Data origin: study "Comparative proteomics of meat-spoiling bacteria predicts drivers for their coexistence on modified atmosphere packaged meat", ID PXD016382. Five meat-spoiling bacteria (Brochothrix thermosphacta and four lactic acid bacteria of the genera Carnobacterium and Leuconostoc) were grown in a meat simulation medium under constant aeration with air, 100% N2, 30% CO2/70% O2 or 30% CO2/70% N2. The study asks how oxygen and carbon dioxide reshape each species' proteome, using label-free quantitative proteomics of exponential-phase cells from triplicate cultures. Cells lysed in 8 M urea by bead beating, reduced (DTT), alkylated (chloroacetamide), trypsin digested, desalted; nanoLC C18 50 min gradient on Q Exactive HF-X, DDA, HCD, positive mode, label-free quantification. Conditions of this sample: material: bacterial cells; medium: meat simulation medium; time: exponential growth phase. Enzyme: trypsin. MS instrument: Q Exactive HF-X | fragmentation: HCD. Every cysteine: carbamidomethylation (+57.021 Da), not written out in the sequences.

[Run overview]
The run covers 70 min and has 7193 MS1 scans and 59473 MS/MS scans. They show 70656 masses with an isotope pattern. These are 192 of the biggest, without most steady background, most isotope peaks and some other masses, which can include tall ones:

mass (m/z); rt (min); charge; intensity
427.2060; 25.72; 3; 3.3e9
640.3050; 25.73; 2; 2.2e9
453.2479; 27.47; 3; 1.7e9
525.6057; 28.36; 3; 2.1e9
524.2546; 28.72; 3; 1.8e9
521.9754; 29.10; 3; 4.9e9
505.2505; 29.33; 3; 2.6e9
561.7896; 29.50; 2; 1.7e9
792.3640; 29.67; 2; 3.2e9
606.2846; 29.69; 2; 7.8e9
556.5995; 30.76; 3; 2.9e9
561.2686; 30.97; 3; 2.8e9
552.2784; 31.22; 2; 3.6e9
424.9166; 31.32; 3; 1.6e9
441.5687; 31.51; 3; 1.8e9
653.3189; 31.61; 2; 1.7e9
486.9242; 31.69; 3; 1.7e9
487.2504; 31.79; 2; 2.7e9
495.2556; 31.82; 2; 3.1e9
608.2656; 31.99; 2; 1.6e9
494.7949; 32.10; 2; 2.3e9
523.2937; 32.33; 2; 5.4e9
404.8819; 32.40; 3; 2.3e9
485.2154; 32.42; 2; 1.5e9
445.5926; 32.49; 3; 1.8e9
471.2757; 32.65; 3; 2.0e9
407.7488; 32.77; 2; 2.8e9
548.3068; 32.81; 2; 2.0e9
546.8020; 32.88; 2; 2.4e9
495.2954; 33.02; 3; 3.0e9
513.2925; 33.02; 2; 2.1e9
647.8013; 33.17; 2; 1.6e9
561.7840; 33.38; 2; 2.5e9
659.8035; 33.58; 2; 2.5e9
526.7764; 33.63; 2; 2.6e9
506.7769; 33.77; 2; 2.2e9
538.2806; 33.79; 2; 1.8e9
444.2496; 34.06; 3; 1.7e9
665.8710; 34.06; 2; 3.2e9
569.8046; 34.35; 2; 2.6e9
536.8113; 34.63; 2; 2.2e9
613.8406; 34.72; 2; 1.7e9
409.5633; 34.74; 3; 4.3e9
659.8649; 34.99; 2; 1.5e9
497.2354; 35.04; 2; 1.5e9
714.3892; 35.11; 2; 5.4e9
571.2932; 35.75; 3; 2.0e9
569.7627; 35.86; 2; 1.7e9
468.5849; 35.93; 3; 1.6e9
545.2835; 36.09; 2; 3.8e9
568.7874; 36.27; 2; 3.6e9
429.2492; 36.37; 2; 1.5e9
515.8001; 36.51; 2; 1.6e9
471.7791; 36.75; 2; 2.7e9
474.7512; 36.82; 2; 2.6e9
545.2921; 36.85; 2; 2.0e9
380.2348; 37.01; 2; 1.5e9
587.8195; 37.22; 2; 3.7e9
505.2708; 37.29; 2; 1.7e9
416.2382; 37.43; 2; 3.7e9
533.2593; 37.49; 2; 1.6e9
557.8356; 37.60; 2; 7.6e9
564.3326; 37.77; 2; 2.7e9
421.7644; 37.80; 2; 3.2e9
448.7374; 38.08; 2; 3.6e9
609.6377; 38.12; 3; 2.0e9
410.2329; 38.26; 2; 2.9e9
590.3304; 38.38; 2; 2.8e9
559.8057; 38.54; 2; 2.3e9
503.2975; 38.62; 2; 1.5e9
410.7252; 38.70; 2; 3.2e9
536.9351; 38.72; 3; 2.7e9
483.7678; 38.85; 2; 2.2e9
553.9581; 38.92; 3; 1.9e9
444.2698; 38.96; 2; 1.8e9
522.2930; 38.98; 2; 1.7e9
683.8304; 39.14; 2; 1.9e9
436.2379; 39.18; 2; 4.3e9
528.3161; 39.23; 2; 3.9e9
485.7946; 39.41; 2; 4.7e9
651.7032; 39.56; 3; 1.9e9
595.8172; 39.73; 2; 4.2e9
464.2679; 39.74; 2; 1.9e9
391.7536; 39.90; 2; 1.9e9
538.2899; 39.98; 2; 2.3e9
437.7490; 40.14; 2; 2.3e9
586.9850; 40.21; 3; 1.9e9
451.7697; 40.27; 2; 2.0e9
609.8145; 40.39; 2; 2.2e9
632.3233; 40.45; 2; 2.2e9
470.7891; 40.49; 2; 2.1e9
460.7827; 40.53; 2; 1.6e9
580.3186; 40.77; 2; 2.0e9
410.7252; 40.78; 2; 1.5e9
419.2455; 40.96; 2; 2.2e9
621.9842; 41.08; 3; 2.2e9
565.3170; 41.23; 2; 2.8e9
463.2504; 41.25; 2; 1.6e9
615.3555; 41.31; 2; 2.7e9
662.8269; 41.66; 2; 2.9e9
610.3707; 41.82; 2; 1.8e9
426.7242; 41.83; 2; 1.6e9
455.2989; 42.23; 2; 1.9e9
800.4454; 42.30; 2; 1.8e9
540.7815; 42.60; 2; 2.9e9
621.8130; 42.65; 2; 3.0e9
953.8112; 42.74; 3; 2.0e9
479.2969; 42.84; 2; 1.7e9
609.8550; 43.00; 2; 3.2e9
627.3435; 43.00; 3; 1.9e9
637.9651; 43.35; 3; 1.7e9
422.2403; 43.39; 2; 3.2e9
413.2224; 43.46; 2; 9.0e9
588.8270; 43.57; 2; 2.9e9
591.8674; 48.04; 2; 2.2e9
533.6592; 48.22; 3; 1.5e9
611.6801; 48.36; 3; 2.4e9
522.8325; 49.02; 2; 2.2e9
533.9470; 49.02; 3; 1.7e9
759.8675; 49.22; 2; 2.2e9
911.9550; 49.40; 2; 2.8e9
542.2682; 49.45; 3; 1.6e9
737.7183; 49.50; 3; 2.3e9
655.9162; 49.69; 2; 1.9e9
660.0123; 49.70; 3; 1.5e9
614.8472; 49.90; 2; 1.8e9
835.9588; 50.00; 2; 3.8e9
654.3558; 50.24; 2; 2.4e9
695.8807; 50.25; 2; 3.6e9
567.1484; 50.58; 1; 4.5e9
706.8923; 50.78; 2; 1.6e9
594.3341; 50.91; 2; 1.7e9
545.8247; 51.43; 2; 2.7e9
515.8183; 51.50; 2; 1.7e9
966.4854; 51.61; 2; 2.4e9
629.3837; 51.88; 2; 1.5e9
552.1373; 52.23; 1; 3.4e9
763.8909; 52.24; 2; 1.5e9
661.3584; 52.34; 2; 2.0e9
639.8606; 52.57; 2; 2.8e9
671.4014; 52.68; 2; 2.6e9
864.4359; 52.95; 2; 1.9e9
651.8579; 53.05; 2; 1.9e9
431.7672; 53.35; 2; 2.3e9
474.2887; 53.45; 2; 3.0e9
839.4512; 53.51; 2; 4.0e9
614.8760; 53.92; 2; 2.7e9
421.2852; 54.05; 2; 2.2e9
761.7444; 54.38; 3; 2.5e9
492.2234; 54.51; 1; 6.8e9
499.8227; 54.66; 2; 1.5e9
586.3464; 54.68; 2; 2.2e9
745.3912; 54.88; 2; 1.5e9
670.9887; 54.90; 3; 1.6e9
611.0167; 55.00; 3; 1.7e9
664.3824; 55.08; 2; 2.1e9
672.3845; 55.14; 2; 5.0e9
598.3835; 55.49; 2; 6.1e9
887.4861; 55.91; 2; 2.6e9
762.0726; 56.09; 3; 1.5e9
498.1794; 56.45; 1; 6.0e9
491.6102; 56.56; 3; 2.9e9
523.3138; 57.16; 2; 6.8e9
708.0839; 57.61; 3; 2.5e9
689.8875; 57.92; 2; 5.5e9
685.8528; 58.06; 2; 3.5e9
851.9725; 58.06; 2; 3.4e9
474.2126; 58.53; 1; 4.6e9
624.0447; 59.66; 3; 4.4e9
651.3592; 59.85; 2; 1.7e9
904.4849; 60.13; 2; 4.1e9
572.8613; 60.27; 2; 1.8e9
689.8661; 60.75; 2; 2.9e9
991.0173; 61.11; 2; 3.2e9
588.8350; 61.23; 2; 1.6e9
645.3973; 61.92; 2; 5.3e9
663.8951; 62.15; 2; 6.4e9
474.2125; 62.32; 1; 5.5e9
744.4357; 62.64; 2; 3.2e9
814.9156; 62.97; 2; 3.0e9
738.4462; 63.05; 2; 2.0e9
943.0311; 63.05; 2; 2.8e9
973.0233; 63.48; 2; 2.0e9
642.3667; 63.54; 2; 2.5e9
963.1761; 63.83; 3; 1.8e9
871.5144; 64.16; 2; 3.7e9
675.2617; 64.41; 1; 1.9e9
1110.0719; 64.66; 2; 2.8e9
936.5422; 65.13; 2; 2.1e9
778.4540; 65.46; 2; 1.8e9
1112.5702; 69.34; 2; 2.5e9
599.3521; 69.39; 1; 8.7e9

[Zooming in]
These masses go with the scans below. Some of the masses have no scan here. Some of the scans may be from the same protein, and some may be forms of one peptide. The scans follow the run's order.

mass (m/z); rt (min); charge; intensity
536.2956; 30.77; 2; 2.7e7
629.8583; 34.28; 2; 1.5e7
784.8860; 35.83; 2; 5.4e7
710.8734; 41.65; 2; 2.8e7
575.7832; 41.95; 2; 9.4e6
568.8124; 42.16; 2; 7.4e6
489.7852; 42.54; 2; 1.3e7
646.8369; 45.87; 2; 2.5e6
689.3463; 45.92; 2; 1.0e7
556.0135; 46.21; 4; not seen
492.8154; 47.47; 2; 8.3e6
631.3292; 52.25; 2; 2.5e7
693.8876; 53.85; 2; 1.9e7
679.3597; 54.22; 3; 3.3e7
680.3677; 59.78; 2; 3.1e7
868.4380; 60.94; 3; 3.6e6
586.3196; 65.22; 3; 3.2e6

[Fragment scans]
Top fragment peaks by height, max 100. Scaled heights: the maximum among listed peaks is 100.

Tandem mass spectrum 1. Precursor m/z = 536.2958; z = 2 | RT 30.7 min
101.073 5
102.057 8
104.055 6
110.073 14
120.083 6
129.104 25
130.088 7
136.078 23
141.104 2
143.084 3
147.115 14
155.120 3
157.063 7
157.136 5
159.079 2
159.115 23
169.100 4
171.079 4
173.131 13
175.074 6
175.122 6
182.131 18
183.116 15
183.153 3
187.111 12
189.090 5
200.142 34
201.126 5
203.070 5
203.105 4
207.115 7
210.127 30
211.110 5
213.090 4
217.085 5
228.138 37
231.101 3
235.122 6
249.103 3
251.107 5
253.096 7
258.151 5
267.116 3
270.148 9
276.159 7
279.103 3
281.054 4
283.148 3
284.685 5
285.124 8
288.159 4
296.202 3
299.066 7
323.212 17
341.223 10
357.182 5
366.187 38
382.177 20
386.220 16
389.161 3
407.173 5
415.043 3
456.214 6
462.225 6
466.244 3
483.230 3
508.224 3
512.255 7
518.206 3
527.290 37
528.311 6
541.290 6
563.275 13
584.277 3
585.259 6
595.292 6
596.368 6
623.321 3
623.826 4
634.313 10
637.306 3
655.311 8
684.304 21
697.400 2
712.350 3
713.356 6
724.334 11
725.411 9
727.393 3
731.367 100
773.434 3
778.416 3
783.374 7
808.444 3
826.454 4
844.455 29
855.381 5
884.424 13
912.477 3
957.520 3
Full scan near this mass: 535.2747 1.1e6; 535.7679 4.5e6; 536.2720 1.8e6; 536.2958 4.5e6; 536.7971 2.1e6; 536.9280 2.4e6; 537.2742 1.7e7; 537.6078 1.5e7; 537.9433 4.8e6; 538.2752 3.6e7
Match: QVIPATGEEK
Conf.: 99%
Next best: none close
From: Uncharacterized protein (CKN69_11225, A0A2R8A1H3)
Annotated peaks: 101.073 = a(1), 102.057 = imm E, 129.104 = y(1)-H2O, 130.088 = y(1)-NH3, 141.104 = int(PA-CO), 147.115 = y(1), 159.079 = int(TG), 169.100 = int(PA), 200.142 = a(2), 210.127 = b(2)-H2O, 211.110 = b(2)-NH3, 228.138 = b(2), 258.151 = y(2)-H2O, 270.148 = int(PAT), 276.159 = y(2), 323.212 = b(3)-H2O, 341.223 = b(3), 357.182 = y(7)-H2O++, 366.187 = y(7)++, 456.214 = int(PATGE), 462.225 = y(4), 527.290 = precursor-H2O++, 563.275 = y(5), 585.259 = int(PATGEE), 634.313 = y(6), 713.356 = y(7)-H2O, 731.367 = y(7), 778.416 = b(8)-H2O, 844.455 = y(8)
Further peaks fit a co-eluting peptide: TRQPLETEATTPHE (3+, m/z 537.27): 285.124 = y(2), 382.177 = y(3), 386.220 = b(3), 483.230 = y(4), 584.277 = y(5), 655.311 = y(6), 826.454 = b(7)

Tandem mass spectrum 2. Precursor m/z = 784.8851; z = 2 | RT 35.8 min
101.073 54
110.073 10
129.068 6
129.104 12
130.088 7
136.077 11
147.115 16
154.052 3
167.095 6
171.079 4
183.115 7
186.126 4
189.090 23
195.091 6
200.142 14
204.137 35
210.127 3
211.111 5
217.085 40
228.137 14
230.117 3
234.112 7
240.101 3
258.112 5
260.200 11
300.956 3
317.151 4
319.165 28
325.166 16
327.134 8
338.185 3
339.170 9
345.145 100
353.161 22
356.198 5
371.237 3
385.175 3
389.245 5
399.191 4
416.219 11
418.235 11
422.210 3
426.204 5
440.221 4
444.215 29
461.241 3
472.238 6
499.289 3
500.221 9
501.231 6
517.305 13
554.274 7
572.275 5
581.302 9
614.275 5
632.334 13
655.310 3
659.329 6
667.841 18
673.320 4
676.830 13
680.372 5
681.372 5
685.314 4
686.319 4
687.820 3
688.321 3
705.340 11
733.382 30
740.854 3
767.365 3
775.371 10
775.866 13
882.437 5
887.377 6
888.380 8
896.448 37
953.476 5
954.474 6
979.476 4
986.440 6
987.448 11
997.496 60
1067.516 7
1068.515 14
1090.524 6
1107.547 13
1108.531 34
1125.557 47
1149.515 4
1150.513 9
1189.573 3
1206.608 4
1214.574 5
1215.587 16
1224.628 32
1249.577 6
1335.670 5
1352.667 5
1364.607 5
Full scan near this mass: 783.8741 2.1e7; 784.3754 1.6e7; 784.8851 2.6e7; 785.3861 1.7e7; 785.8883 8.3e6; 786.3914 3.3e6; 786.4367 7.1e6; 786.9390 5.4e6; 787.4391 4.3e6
Match: SEQVQTYTDQELK
Conf.: 99%
Next best: none close
From: tRNA (Adenine(22)-N(1))-methyltransferase TrmK (CKN69_09835, A0A7Z8CZ01)
Annotated peaks: 101.073 = imm Q, 129.104 = y(1)-H2O, 130.088 = y(1)-NH3, 136.077 = imm Y, 147.115 = y(1), 189.090 = a(2), 200.142 = int(QV-CO), 217.085 = b(2), 228.137 = int(QV), 230.117 = int(QT), 240.101 = int(EQ-H2O), 258.112 = int(EQ), 260.200 = y(2), 317.151 = a(3), 327.134 = b(3)-H2O, 345.145 = b(3), 356.198 = int(QVQ), 371.237 = y(3)-H2O, 389.245 = y(3), 416.219 = a(4), 426.204 = b(4)-H2O, 444.215 = b(4), 499.289 = y(4)-H2O, 517.305 = y(4), 554.274 = y(9)-H2O++, 572.275 = b(5), 632.334 = y(5), 655.310 = b(6)-H2O, 667.841 = y(11)-H2O++, 673.320 = b(6), 733.382 = y(6), 896.448 = y(7), 997.496 = y(8), 1107.547 = y(9)-H2O, 1108.531 = y(9)-NH3, 1125.557 = y(9), 1206.608 = y(10)-H2O, 1224.628 = y(10), 1335.670 = y(11)-NH3
Further peaks fit a co-eluting peptide: SAGHFNASDVYVDGK (2+, m/z 783.87): 204.137 = y(2), 319.165 = y(3), 353.161 = b(4), 418.235 = y(4), 581.302 = y(5), 614.275 = b(6), 680.372 = y(6), 685.314 = b(7), 882.437 = y(8), 887.377 = b(9), 953.476 = y(9), 986.440 = b(10), 1067.516 = y(10), 1149.515 = b(11)

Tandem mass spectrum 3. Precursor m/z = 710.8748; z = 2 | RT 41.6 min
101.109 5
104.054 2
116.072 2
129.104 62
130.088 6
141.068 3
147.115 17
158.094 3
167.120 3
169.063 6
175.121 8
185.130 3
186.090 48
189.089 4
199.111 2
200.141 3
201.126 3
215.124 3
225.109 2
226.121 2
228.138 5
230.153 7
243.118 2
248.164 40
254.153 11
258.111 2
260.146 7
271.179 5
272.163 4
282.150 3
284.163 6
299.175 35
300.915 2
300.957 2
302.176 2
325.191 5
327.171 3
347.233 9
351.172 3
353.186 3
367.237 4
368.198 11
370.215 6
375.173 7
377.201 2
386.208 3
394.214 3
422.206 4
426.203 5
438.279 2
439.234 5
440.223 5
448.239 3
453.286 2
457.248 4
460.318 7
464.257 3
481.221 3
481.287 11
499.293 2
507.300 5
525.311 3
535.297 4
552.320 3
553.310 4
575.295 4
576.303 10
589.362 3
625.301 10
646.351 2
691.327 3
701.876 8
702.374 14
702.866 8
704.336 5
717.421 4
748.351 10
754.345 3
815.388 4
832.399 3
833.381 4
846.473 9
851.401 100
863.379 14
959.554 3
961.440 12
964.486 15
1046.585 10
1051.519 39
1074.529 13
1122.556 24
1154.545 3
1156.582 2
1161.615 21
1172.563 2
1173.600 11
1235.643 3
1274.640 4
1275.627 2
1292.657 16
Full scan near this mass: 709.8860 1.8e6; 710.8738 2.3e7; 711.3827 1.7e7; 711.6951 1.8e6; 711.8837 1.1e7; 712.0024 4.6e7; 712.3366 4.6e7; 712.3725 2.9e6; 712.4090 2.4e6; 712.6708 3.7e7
Match: KMDSLEQELVTK
Conf.: 90%
Next best: none close
From: Lipopolysaccharide assembly protein A domain-containing protein (CKN69_07545, A0A7Z8CY34)
Annotated peaks: 101.109 = a(1), 104.054 = imm M, 129.104 = y(1)-H2O, 130.088 = y(1)-NH3, 147.115 = y(1), 230.153 = y(2)-H2O, 243.118 = b(2)-NH3, 248.164 = y(2), 260.146 = b(2), 347.233 = y(3), 375.173 = b(3), 460.318 = y(4), 481.221 = b(8)++, 575.295 = b(5), 589.362 = y(5), 701.876 = precursor-H2O++, 702.374 = precursor-NH3++, 704.336 = b(6), 717.421 = y(6), 832.399 = b(7), 846.473 = y(7), 959.554 = y(8), 961.440 = b(8), 1046.585 = y(9), 1074.529 = b(9), 1156.582 = b(10)-NH3, 1161.615 = y(10), 1173.600 = b(10), 1274.640 = b(11), 1275.627 = y(11)-NH3, 1292.657 = y(11)
Further peaks fit a co-eluting peptide: ANLASLPEGTYER (2+, m/z 710.86): 175.121 = y(1), 186.090 = b(2), 299.175 = b(3), 370.215 = b(4), 457.248 = b(5), 625.301 = y(5), 754.345 = y(6), 851.401 = y(7), 964.486 = y(8), 1051.519 = y(9), 1122.556 = y(10), 1235.643 = y(11)

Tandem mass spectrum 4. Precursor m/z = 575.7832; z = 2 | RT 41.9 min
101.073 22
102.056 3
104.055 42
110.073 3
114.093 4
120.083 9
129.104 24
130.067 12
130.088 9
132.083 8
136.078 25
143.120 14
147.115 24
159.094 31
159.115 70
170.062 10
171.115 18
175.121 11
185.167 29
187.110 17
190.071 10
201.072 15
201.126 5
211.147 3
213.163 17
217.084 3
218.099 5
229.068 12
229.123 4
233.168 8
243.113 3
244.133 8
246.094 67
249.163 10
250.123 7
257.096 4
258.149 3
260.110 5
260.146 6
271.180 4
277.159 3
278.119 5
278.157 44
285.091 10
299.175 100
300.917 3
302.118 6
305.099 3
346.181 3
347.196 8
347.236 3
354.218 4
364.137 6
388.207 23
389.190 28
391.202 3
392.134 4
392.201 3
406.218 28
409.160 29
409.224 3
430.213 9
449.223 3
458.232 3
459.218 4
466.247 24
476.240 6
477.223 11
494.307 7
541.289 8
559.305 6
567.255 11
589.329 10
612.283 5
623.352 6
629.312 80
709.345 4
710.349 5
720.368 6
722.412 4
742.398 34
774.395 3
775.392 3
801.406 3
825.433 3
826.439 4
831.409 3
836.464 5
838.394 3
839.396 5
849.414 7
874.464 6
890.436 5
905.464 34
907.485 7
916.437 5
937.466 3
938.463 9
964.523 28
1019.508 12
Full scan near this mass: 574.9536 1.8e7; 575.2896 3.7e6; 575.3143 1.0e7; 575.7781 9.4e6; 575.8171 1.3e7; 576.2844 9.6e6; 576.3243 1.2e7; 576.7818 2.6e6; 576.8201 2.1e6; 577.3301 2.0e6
Match: MNYIYGYAR
Conf.: 90%
Next best: none close
From: Resolvase (CKN69_13180, A0A2R8A2P8)
Annotated peaks: 104.055 = imm M, 136.078 = imm Y, 175.121 = y(1), 218.099 = a(2), 229.068 = b(2)-NH3, 246.094 = b(2), 391.202 = int(NYI), 392.134 = b(3)-NH3, 392.201 = y(3)-NH3, 409.160 = b(3), 409.224 = y(3), 449.223 = y(4)-NH3, 466.247 = y(4), 612.283 = y(5)-NH3, 629.312 = y(5), 742.398 = y(6), 905.464 = y(7), 1019.508 = y(8)
Further peaks fit a co-eluting peptide: SVGANVEFTVK (2+, m/z 575.82): 147.115 = y(1), 187.110 = b(2), 244.133 = b(3), 347.236 = y(3), 494.307 = y(4), 623.352 = y(5), 836.464 = y(7), 964.523 = y(9)

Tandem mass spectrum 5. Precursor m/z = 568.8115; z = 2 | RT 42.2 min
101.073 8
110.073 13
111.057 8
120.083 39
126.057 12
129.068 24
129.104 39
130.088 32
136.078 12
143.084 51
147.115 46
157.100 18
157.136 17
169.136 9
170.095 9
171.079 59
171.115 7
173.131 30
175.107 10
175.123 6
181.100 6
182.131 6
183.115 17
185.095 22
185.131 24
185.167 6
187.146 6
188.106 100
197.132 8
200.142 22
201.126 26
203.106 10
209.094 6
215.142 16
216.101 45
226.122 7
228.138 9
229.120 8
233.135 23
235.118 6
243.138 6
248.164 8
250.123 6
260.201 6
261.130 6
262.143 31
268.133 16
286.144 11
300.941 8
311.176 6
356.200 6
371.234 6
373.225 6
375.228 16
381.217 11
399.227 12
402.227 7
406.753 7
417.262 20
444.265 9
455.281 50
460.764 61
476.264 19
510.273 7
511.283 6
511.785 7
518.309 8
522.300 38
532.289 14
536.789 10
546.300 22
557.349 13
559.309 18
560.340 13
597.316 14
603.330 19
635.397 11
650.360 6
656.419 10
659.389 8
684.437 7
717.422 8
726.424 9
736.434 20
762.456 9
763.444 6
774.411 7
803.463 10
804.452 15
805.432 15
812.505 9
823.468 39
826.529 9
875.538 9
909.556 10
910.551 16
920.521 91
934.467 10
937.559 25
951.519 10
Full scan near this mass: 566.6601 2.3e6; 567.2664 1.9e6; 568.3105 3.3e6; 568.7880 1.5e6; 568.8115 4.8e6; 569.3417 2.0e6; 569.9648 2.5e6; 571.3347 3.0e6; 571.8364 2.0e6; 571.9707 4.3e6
Match: NTPSTIFIDK at M+1
Conf.: 99%
Next best: none close
From: tRNA (Adenine(22)-N(1))-methyltransferase TrmK (CKN69_09835, A0A7Z8CZ01)
Annotated peaks: 120.083 = imm F, 129.104 = y(1)-H2O, 130.088 = y(1)-NH3, 147.115 = y(1), 188.106 = a(2), 216.101 = b(2), 262.143 = y(2), 268.133 = int(TPS-H2O), 286.144 = int(TPS), 375.228 = y(3), 399.227 = int(PSTI), 460.764 = y(8)++, 522.300 = y(4), 546.300 = int(PSTIF), 559.309 = precursor-H2O++, 659.389 = int(PSTIFI), 736.434 = y(6), 823.468 = y(7), 920.521 = y(8)

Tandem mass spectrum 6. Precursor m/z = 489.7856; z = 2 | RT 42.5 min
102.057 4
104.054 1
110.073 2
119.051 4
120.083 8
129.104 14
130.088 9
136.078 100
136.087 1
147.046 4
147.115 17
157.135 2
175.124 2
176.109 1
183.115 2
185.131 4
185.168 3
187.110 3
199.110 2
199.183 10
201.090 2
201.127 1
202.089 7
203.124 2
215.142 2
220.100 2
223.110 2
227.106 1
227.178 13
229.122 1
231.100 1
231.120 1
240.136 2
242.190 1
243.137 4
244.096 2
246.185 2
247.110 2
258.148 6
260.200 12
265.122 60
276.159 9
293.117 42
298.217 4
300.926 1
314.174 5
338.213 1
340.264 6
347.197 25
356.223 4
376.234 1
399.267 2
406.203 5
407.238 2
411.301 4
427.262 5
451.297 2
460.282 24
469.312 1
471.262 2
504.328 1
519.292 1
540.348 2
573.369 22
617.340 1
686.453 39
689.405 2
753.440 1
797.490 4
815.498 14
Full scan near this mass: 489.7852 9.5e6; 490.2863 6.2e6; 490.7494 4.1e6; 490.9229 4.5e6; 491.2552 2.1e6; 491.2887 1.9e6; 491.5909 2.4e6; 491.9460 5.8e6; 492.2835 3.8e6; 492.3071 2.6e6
Match: YEIIIAEK
Conf.: 99%
Next best: none close
From: tRNA (Adenine(22)-N(1))-methyltransferase TrmK (CKN69_09835, A0A7Z8CZ01)
Annotated peaks: 102.057 = imm E, 129.104 = y(1)-H2O, 130.088 = y(1)-NH3, 136.078 = imm Y, 147.115 = y(1), 157.135 = int(IA-CO), 185.131 = int(IA), 199.183 = int(II-CO), 201.090 = int(AE), 215.142 = int(EI-CO), 227.178 = int(II), 243.137 = int(EI), 258.148 = y(2)-H2O, 265.122 = a(2), 276.159 = y(2), 293.117 = b(2), 298.217 = int(IIA), 314.174 = int(IAE), 338.213 = int(EII-H2O), 340.264 = int(III), 347.197 = y(3), 356.223 = int(EII), 406.203 = b(3), 411.301 = int(IIIA), 427.262 = int(IIAE), 460.282 = y(4), 519.292 = b(4), 573.369 = y(5), 686.453 = y(6), 797.490 = y(7)-H2O, 815.498 = y(7)

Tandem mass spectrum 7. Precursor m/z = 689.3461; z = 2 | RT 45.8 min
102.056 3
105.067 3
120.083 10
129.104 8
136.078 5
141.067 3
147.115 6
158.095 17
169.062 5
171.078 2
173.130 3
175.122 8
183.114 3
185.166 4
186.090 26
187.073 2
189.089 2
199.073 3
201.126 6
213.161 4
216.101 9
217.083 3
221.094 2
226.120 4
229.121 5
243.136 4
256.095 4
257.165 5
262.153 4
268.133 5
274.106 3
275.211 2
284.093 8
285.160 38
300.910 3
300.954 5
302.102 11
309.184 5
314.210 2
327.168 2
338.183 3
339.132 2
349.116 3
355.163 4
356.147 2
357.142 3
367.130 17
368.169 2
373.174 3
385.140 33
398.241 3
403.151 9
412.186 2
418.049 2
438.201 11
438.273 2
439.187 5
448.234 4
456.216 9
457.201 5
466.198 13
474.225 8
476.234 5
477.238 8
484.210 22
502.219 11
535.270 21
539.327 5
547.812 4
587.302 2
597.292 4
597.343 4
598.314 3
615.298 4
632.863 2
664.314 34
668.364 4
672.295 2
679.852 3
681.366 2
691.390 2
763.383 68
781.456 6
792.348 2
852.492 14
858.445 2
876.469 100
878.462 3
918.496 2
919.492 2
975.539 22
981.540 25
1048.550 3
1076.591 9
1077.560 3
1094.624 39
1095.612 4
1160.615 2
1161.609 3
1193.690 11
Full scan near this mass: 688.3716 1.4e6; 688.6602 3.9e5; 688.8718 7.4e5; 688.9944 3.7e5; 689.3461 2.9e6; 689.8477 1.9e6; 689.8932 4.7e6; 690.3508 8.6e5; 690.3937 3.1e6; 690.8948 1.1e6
Match: EGDTVIVESWSR
Conf.: 99%
Next best: none close
From: Resolvase (CKN69_13180, A0A2R8A2P8)
Annotated peaks: 102.056 = a(1), 158.095 = y(1)-NH3, 169.062 = b(2)-H2O, 173.130 = int(TV-CO), 175.122 = y(1), 183.114 = int(TV-H2O), 185.166 = int(VI-CO), 187.073 = b(2), 189.089 = int(DT-CO), 199.073 = int(DT-H2O), 201.126 = int(TV), 213.161 = int(VI), 217.083 = int(DT), 229.121 = int(VE), 262.153 = y(2), 274.106 = a(3), 284.093 = b(3)-H2O, 302.102 = b(3), 314.210 = int(TVI), 373.174 = int(GDTV), 385.140 = b(4)-H2O, 403.151 = b(4), 448.234 = y(3), 474.225 = a(5), 484.210 = b(5)-H2O, 502.219 = b(5), 535.270 = y(4), 587.302 = y(10)-H2O++, 597.292 = b(6)-H2O, 664.314 = y(5), 763.383 = y(6), 876.469 = y(7), 975.539 = y(8), 1076.591 = y(9)
Further peaks fit a co-eluting peptide: NAVLEAIETYKK (2+, m/z 689.89): 147.115 = y(1), 186.090 = b(2), 275.211 = y(2), 285.160 = b(3), 438.273 = y(3), 539.327 = y(4), 781.456 = y(6), 852.492 = y(7), 981.540 = y(8), 1094.624 = y(9), 1193.690 = y(10)

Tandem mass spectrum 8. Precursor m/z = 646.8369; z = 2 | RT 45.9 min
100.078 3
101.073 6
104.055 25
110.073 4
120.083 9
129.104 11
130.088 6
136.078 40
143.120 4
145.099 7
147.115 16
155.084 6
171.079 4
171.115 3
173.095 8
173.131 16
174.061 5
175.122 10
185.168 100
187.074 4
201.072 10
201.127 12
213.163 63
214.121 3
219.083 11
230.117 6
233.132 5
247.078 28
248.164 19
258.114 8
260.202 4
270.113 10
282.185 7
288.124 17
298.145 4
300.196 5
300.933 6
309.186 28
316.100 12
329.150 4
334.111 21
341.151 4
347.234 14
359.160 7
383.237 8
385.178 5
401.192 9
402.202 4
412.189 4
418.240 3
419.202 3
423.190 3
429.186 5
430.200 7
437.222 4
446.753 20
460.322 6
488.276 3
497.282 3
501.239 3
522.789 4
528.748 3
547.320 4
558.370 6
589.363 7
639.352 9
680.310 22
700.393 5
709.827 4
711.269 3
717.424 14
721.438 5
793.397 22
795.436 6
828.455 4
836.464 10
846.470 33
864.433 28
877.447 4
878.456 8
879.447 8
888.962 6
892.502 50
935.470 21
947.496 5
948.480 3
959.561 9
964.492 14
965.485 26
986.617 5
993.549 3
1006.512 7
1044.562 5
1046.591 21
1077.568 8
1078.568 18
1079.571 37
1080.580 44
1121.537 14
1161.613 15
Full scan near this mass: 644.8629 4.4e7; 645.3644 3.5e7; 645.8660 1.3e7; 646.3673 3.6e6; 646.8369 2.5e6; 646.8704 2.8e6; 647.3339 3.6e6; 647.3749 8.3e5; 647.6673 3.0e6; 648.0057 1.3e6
Relative to scan 3, the neutral mass is about 128.08 Da lighter. Shared peaks include scan 3's y(3), y(4), y(5), y(6), y(7), y(8), y(9) and y(10).
Match: MDSLEQELVTK
Conf.: 90%
Next best: none close
From: Lipopolysaccharide assembly protein A domain-containing protein (CKN69_07545, A0A7Z8CY34)
Annotated peaks: 101.073 = imm Q, 104.055 = imm M, 129.104 = y(1)-H2O, 130.088 = y(1)-NH3, 147.115 = y(1), 219.083 = a(2), 247.078 = b(2), 248.164 = y(2), 316.100 = b(3)-H2O, 334.111 = b(3), 347.234 = y(3), 429.186 = b(4)-H2O, 460.322 = y(4), 589.363 = y(5), 700.393 = y(6)-NH3, 717.424 = y(6), 828.455 = y(7)-H2O, 846.470 = y(7), 959.561 = y(8), 1046.591 = y(9), 1161.613 = y(10)

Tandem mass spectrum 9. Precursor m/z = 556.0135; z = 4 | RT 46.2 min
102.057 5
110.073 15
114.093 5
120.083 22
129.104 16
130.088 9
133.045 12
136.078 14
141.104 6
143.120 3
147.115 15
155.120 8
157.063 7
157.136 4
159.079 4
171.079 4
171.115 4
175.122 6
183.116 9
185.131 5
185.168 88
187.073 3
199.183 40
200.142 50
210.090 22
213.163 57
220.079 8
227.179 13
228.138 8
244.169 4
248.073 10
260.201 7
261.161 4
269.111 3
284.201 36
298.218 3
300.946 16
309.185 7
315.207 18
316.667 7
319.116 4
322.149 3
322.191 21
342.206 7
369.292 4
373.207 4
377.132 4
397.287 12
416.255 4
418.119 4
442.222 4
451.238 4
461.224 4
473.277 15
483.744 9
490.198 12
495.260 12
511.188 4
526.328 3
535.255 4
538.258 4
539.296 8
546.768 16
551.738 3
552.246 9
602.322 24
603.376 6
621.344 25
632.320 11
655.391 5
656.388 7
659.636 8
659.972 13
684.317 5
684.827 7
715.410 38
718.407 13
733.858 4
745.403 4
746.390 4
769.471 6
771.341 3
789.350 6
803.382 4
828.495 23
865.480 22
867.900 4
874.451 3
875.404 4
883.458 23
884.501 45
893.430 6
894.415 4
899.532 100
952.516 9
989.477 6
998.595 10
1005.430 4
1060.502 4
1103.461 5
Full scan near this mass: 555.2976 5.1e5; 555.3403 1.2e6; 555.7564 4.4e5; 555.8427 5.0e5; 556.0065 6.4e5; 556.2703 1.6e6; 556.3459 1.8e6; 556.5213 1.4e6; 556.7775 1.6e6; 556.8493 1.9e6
Match: NIQMMHVGSYADEIHSFNK
Conf.: 70%
Next best: NLQMMHVGSYADEIHSFNK (20%)
From: GyrI-like small molecule binding domain-containing protein (CKN69_07550, A0A7Z8CZ32)
Annotated peaks for the leading candidate: 102.057 = imm E, 110.073 = imm H, 120.083 = imm F, 129.104 = y(1)-H2O, 130.088 = y(1)-NH3, 136.078 = imm Y, 147.115 = y(1), 200.142 = a(2), 228.138 = b(2), 261.161 = y(2), 316.667 = y(5)++, 373.207 = y(6)++, 495.260 = y(4), 535.255 = y(14)+++, 632.320 = y(5), 684.317 = y(12)++, 733.858 = y(13)++, 745.403 = y(6), 867.900 = y(15)++, 874.451 = y(7), 893.430 = b(8)-H2O, 894.415 = b(8)-NH3, 989.477 = y(8), 1060.502 = y(9)
Further peaks fit a co-eluting peptide: IVALLEGTPAK (2+, m/z 556.35): 213.163 = b(2), 284.201 = b(3), 315.207 = y(3), 397.287 = b(4), 416.255 = y(4), 473.277 = y(5), 602.322 = y(6), 828.495 = y(8), 899.532 = y(9), 998.595 = y(10)

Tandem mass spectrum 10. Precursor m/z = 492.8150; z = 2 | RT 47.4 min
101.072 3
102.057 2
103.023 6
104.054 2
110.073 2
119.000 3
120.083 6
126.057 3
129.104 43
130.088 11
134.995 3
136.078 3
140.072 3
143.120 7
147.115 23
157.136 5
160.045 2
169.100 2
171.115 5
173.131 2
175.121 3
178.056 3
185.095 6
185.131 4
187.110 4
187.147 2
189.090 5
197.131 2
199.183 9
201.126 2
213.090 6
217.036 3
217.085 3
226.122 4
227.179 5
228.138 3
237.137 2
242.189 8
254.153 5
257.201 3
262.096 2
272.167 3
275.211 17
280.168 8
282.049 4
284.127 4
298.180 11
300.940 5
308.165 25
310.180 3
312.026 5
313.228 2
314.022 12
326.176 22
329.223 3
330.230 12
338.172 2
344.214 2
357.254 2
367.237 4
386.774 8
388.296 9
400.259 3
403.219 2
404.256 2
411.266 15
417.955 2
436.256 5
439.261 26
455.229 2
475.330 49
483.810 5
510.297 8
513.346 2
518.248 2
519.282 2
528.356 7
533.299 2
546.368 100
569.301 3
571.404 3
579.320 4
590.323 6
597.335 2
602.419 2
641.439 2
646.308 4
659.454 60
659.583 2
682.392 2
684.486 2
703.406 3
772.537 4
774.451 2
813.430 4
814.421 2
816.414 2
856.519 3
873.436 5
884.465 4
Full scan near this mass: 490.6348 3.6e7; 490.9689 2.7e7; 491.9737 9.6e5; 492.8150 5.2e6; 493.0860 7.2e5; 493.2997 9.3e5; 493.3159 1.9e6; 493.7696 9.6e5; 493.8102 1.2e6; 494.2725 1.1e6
Match: (pyro)-QTILASLKK
Conf.: 99%
Next best: none close
From: tRNA (Adenine(22)-N(1))-methyltransferase TrmK (CKN69_09835, A0A7Z8CZ01)
Annotated peaks: 101.072 = imm Q, 129.104 = y(1)-H2O, 130.088 = y(1)-NH3, 147.115 = y(1), 157.136 = int(LA-CO), 173.131 = int(SL-CO), 185.095 = a(2), 185.131 = int(LA), 199.183 = int(IL-CO), 201.126 = int(SL), 213.090 = b(2), 227.179 = int(IL), 242.189 = int(LK), 257.201 = y(2)-H2O, 275.211 = y(2), 298.180 = a(3), 308.165 = b(3)-H2O, 326.176 = b(3), 329.223 = int(SLK), 330.230 = y(6)++, 386.774 = y(7)++, 388.296 = y(3), 400.259 = int(ASLK), 411.266 = a(4), 439.261 = b(4), 475.330 = y(4), 483.810 = precursor-H2O++, 510.297 = b(5), 528.356 = y(5)-H2O, 546.368 = y(5), 579.320 = b(6)-H2O, 597.335 = b(6), 641.439 = y(6)-H2O, 659.454 = y(6), 772.537 = y(7)

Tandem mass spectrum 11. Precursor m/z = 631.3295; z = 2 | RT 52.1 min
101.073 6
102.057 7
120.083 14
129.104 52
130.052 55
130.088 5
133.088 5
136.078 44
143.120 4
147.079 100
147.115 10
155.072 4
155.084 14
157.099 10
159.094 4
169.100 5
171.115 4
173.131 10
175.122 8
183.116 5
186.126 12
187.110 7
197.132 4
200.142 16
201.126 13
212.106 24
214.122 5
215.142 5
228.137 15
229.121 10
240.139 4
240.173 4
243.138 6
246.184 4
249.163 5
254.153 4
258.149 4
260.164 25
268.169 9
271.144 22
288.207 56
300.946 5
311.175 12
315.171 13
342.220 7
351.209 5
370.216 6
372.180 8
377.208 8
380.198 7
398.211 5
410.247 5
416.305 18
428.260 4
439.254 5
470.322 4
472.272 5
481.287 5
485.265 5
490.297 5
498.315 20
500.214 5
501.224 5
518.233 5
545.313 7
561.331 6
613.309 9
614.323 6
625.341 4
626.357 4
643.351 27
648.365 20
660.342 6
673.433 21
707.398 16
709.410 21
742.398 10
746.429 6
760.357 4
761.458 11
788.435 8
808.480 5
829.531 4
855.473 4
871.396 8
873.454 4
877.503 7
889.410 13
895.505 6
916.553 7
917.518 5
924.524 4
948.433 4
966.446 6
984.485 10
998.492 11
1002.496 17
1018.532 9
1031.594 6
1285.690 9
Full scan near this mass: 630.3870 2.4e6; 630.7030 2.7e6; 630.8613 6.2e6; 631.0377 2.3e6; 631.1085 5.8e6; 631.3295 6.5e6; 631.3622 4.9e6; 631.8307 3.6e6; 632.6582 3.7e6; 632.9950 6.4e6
Match: EMKEIEELIQ
Conf.: 95%
Next best: none close
From: tRNA (Adenine(22)-N(1))-methyltransferase TrmK (CKN69_09835, A0A7Z8CZ01)
Annotated peaks: 101.073 = imm Q, 102.057 = a(1), 130.052 = y(1)-NH3, 147.079 = y(1), 243.138 = y(2)-NH3, 260.164 = y(2), 372.180 = int(EIE), 485.265 = y(4)-NH3, 501.224 = int(EIEE), 518.233 = b(4), 613.309 = b(5)-H2O, 871.396 = b(7)-H2O, 889.410 = b(7), 984.485 = b(8)-H2O, 1002.496 = b(8)
Further peaks fit a co-eluting peptide: KGVNVPNVSINLPGITEKDAADIR (4+, m/z 630.86): 175.122 = y(1), 186.126 = b(2), 288.207 = y(2), 545.313 = y(5), 660.342 = y(6), 709.410 = b(7), 788.435 = y(7), 808.480 = b(8), 1018.532 = y(9), 1285.690 = y(12)

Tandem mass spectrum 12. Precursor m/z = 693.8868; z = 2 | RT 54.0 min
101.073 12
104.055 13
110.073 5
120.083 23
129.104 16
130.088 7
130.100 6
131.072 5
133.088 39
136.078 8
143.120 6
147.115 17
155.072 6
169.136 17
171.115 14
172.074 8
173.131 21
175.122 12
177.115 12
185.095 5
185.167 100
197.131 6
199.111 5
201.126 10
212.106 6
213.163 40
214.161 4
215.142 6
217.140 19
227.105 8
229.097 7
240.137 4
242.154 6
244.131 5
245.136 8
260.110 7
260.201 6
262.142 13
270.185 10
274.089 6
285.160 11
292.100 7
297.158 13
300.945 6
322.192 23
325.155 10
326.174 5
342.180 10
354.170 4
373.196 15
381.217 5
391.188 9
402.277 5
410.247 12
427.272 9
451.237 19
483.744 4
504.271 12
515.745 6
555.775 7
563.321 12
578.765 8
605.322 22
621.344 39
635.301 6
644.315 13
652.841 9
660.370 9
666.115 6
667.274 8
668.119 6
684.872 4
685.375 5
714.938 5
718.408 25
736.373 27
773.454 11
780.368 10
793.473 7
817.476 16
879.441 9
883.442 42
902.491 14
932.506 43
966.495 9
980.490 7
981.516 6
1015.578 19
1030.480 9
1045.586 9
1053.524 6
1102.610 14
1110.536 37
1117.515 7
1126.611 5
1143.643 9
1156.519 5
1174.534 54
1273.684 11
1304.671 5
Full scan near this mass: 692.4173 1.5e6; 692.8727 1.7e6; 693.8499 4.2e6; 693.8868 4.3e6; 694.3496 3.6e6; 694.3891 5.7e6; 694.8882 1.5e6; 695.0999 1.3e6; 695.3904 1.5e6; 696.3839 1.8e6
Match: LGNGLDVLTLEDK
Conf.: 99%
Next best: none close
From: tRNA (Adenine(22)-N(1))-methyltransferase TrmK (CKN69_09835, A0A7Z8CZ01)
Annotated peaks: 129.104 = y(1)-H2O, 130.088 = y(1)-NH3, 143.120 = a(2), 147.115 = y(1), 171.115 = b(2), 229.097 = int(GNG), 244.131 = y(2)-H2O, 262.142 = y(2), 285.160 = b(3), 325.155 = b(4)-NH3, 342.180 = b(4), 391.188 = y(3), 504.271 = y(4), 605.322 = y(5), 685.375 = precursor-NH3++, 718.408 = y(6), 817.476 = y(7), 932.506 = y(8), 1045.586 = y(9), 1102.610 = y(10), 1273.684 = y(12)
Further peaks fit a co-eluting peptide: VLGSM(ox)FDGIEFR (2+, m/z 693.85): 175.122 = y(1), 213.163 = b(2), 270.185 = b(3), 322.192 = y(2), 451.237 = y(3), 621.344 = y(5), 736.373 = y(6), 883.442 = y(7), 1030.480 = y(8), 1117.515 = y(9), 1174.534 = y(10)

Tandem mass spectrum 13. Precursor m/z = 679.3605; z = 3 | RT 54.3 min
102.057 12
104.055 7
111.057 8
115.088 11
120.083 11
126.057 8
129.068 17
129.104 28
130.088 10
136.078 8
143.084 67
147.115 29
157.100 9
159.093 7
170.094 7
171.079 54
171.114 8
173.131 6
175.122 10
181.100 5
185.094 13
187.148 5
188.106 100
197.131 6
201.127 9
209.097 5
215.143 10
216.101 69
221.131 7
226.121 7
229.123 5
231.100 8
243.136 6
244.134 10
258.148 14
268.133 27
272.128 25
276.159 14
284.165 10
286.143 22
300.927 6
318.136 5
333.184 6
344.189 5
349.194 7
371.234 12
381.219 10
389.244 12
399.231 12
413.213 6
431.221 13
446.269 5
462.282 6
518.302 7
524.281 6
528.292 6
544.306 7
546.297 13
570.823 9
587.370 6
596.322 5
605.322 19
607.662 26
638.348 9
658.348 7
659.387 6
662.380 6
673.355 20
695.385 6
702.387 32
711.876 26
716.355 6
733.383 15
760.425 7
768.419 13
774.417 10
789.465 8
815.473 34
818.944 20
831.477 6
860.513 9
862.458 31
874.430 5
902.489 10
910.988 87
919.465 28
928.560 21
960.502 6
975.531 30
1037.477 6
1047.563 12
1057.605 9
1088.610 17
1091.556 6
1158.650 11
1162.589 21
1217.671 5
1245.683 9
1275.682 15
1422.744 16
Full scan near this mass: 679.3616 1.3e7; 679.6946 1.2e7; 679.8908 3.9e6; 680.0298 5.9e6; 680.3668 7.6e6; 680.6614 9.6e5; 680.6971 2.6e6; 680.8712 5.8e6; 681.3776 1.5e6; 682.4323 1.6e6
Match: NTPSTIFIDKWQSELEK
Conf.: 99%
Next best: none close
From: tRNA (Adenine(22)-N(1))-methyltransferase TrmK (CKN69_09835, A0A7Z8CZ01)
Annotated peaks: 102.057 = imm E, 120.083 = imm F, 129.104 = y(1)-H2O, 130.088 = y(1)-NH3, 147.115 = y(1), 157.100 = int(PS-CO), 159.093 = imm W, 185.094 = int(PS), 187.148 = int(TI-CO), 188.106 = a(2), 197.131 = int(TI-H2O), 201.127 = int(ID-CO), 215.143 = int(TI), 216.101 = b(2), 229.123 = int(ID), 243.136 = int(EL), 244.134 = int(DK), 258.148 = y(2)-H2O, 268.133 = int(TPS-H2O), 276.159 = y(2), 286.143 = int(TPS), 371.234 = y(3)-H2O, 389.244 = y(3), 399.231 = int(PSTI), 524.281 = y(8)++, 546.297 = int(PSTIF), 605.322 = y(5), 607.662 = y(15)+++, 638.348 = y(10)++, 659.387 = int(PSTIFI), 673.355 = precursor-H2O+++, 711.876 = y(11)++, 716.355 = y(6)-NH3, 733.383 = y(6), 768.419 = y(12)++, 818.944 = y(13)++, 862.458 = y(14)++, 910.988 = y(15)++, 919.465 = y(7), 1047.563 = y(8), 1162.589 = y(9), 1275.682 = y(10), 1422.744 = y(11)

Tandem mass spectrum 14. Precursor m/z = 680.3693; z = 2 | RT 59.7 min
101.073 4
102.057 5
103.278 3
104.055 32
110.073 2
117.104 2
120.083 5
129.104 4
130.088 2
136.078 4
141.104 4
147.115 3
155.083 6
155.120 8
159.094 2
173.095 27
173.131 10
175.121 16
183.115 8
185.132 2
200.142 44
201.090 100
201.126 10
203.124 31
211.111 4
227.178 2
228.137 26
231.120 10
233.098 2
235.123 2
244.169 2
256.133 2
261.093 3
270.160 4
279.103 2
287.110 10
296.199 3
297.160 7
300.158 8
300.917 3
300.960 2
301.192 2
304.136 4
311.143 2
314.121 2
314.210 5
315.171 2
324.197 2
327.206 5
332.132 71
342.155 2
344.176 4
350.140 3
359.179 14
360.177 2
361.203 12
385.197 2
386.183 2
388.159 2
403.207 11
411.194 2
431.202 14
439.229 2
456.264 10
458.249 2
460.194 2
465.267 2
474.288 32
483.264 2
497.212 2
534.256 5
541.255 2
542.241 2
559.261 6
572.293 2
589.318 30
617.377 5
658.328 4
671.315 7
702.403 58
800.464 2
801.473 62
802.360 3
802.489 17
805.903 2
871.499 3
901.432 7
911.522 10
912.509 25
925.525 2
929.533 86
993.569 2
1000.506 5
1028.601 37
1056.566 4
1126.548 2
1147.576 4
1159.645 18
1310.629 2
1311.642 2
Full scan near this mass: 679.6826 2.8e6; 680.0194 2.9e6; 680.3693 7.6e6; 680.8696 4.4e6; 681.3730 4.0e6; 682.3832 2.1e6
Match: AEMVQVIDLWR
Conf.: 99%
Next best: none close
From: Uncharacterized protein (CKN69_11225, A0A2R8A1H3)
Annotated peaks: 101.073 = imm Q, 102.057 = imm E, 104.055 = imm M, 159.094 = imm W, 173.095 = a(2), 175.121 = y(1), 201.090 = b(2), 203.124 = int(MV-CO), 231.120 = int(MV), 233.098 = int(EM-CO), 261.093 = int(EM), 304.136 = a(3), 314.121 = b(3)-H2O, 327.206 = int(VQV), 332.132 = b(3), 344.176 = y(2)-NH3, 359.179 = int(MVQ), 361.203 = y(2), 403.207 = a(4), 431.202 = b(4), 456.264 = y(7)-H2O++, 458.249 = int(MVQV), 465.267 = y(7)++, 474.288 = y(3), 541.255 = b(5)-H2O, 542.241 = b(5)-NH3, 559.261 = b(5), 572.293 = y(4)-NH3, 589.318 = y(4), 658.328 = b(6), 702.403 = y(5), 801.473 = y(6), 911.522 = y(7)-H2O, 912.509 = y(7)-NH3, 929.533 = y(7), 1028.601 = y(8), 1159.645 = y(9)
Further peaks fit a co-eluting peptide: NISILADYFVVMHGNSEK (3+, m/z 679.68): 147.115 = y(1), 228.137 = b(2), 315.171 = b(3), 534.256 = y(5), 671.315 = y(6), 802.360 = y(7), 901.432 = y(8), 1000.506 = y(9), 1147.576 = y(10), 1310.629 = y(11)

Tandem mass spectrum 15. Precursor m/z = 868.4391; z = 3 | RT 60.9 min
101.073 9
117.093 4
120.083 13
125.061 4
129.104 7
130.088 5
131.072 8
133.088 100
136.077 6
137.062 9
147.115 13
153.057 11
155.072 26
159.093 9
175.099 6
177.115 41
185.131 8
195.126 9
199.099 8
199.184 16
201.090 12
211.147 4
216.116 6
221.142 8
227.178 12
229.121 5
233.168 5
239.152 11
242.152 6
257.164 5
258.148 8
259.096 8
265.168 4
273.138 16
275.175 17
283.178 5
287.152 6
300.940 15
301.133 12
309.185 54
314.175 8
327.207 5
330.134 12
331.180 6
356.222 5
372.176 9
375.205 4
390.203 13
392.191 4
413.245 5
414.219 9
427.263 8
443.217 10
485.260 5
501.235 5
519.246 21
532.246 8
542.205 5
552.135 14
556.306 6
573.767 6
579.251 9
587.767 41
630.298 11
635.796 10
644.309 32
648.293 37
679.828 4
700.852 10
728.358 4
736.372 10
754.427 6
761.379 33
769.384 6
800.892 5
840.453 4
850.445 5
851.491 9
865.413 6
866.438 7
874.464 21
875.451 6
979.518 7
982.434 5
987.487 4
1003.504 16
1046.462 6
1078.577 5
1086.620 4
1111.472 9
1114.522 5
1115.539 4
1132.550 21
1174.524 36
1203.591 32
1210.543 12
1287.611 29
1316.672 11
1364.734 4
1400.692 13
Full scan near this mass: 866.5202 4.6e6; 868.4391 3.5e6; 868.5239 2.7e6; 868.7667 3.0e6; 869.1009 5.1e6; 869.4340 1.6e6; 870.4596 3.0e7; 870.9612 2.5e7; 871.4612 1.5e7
Match: NWLMNHSYKIIAEELIEEDQK
Conf.: 90%
Next best: none close
From: tRNA (Adenine(22)-N(1))-methyltransferase TrmK (CKN69_09835, A0A7Z8CZ01)
Annotated peaks: 101.073 = imm Q, 129.104 = y(1)-H2O, 130.088 = y(1)-NH3, 136.077 = imm Y, 147.115 = y(1), 159.093 = imm W, 185.131 = int(IA), 199.184 = int(II-CO), 201.090 = int(AE), 227.178 = int(II), 257.164 = y(2)-H2O, 258.148 = y(2)-NH3, 259.096 = int(EE), 273.138 = a(2), 275.175 = y(2), 301.133 = b(2), 314.175 = int(IAE), 330.134 = int(AEE), 356.222 = int(ELI), 372.176 = y(6)-H2O++, 390.203 = y(3), 414.219 = b(3), 427.263 = int(IIAE), 443.217 = int(IAEE), 501.235 = y(4)-H2O, 519.246 = y(4), 587.767 = b(9)++, 635.796 = b(10)-NH3++, 644.309 = b(10)++, 648.293 = y(5), 700.852 = b(11)++, 736.372 = b(12)++, 761.379 = y(6), 800.892 = b(13)++, 865.413 = b(14)++, 874.464 = y(7), 1003.504 = y(8), 1046.462 = b(8), 1114.522 = y(9)-H2O, 1115.539 = y(9)-NH3, 1132.550 = y(9), 1203.591 = y(10), 1287.611 = b(10), 1316.672 = y(11), 1400.692 = b(11)

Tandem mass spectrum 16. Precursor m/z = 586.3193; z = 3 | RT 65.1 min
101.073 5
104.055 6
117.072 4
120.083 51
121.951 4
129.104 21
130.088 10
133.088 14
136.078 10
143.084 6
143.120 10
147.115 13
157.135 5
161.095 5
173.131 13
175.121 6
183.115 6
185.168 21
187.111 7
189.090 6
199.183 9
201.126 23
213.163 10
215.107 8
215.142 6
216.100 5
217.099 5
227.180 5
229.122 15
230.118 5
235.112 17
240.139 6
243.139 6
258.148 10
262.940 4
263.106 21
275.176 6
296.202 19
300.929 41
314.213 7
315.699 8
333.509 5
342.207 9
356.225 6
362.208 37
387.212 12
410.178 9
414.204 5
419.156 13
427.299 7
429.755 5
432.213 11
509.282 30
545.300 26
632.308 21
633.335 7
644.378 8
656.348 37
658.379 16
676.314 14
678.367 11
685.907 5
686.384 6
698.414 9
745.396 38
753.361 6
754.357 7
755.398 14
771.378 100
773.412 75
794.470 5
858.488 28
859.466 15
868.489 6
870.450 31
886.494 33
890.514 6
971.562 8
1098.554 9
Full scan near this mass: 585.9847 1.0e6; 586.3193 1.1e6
Match: STKDLIDLVDFFSQK at M+1
Conf.: 99%
Next best: none close
From: Resolvase (CKN69_13180, A0A2R8A2P8)
Annotated peaks: 101.073 = imm Q, 120.083 = imm F, 129.104 = y(1)-H2O, 130.088 = y(1)-NH3, 147.115 = y(1), 161.095 = a(2), 185.168 = int(LV-CO), 187.111 = int(VD-CO), 189.090 = b(2), 199.183 = int(LI-CO), 201.126 = int(DL-CO), 213.163 = int(LV), 215.107 = int(VD), 216.100 = int(SQ), 217.099 = int(FS-H2O), 227.180 = int(LI), 229.122 = int(DL), 235.112 = int(FS), 258.148 = y(2)-NH3, 263.106 = int(DF), 275.176 = y(2), 342.207 = int(DLI), 362.208 = y(3), 387.212 = b(7)++, 410.178 = int(DFF), 414.204 = b(4)-H2O, 432.213 = b(4), 509.282 = y(4), 545.300 = b(5), 656.348 = y(5), 658.379 = b(6), 753.361 = y(6)-H2O, 754.357 = y(6)-NH3, 755.398 = b(7)-H2O, 771.378 = y(6), 773.412 = b(7), 868.489 = b(8)-H2O, 870.450 = y(7), 886.494 = b(8), 1098.554 = y(9)

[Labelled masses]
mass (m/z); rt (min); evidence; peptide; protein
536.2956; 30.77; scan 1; QVIPATGEEK; Uncharacterized protein (A0A2R8A1H3)
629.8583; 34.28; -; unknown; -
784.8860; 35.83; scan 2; SEQVQTYTDQELK; tRNA (Adenine(22)-N(1))-methyltransferase TrmK (A0A7Z8CZ01)
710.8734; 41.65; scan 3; KMDSLEQELVTK; Lipopolysaccharide assembly protein A domain-containing protein (A0A7Z8CY34)
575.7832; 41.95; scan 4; MNYIYGYAR; Resolvase (A0A2R8A2P8)
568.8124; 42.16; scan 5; NTPSTIFIDK at M+1; tRNA (Adenine(22)-N(1))-methyltransferase TrmK (A0A7Z8CZ01)
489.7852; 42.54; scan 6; YEIIIAEK; tRNA (Adenine(22)-N(1))-methyltransferase TrmK (A0A7Z8CZ01)
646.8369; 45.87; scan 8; MDSLEQELVTK; Lipopolysaccharide assembly protein A domain-containing protein (A0A7Z8CY34)
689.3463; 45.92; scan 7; EGDTVIVESWSR; Resolvase (A0A2R8A2P8)
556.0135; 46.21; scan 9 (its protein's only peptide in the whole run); NIQMMHVGSYADEIHSFNK (I or L uncertain); GyrI-like small molecule binding domain-containing protein (A0A7Z8CZ32) (rests on one peptide)
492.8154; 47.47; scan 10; (pyro)-QTILASLKK; tRNA (Adenine(22)-N(1))-methyltransferase TrmK (A0A7Z8CZ01)
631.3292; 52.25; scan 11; EMKEIEELIQ; tRNA (Adenine(22)-N(1))-methyltransferase TrmK (A0A7Z8CZ01)
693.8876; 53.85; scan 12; LGNGLDVLTLEDK; tRNA (Adenine(22)-N(1))-methyltransferase TrmK (A0A7Z8CZ01)
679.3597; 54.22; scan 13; NTPSTIFIDKWQSELEK; tRNA (Adenine(22)-N(1))-methyltransferase TrmK (A0A7Z8CZ01)
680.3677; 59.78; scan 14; AEMVQVIDLWR; Uncharacterized protein (A0A2R8A1H3)
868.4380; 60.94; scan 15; NWLMNHSYKIIAEELIEEDQK; tRNA (Adenine(22)-N(1))-methyltransferase TrmK (A0A7Z8CZ01)
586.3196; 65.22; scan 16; STKDLIDLVDFFSQK at M+1; Resolvase (A0A2R8A2P8)

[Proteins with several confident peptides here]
- Scans 1 and 14: 2 peptides of Uncharacterized protein (CKN69_11225, A0A2R8A1H3). These scans cover residues 16-26 and 50-59 of its 90 residues.
- Scans 2, 5, 6, 10, 11, 12, 13 and 15: 8 peptides of tRNA (Adenine(22)-N(1))-methyltransferase TrmK (CKN69_09835, A0A7Z8CZ01). These scans cover residues 76-88, 134-154, 156-176, 183-199, 201-209 and 224-233 of its 233 residues.
- Scans 3 and 8: 2 peptides of Lipopolysaccharide assembly protein A domain-containing protein (CKN69_07545, A0A7Z8CY34). These scans cover residues 113-124 of its 134 residues.
- Scans 4, 7 and 16: 3 peptides of Resolvase (CKN69_13180, A0A2R8A2P8). These scans cover residues 1-9, 56-67 and 71-85 of its 187 residues.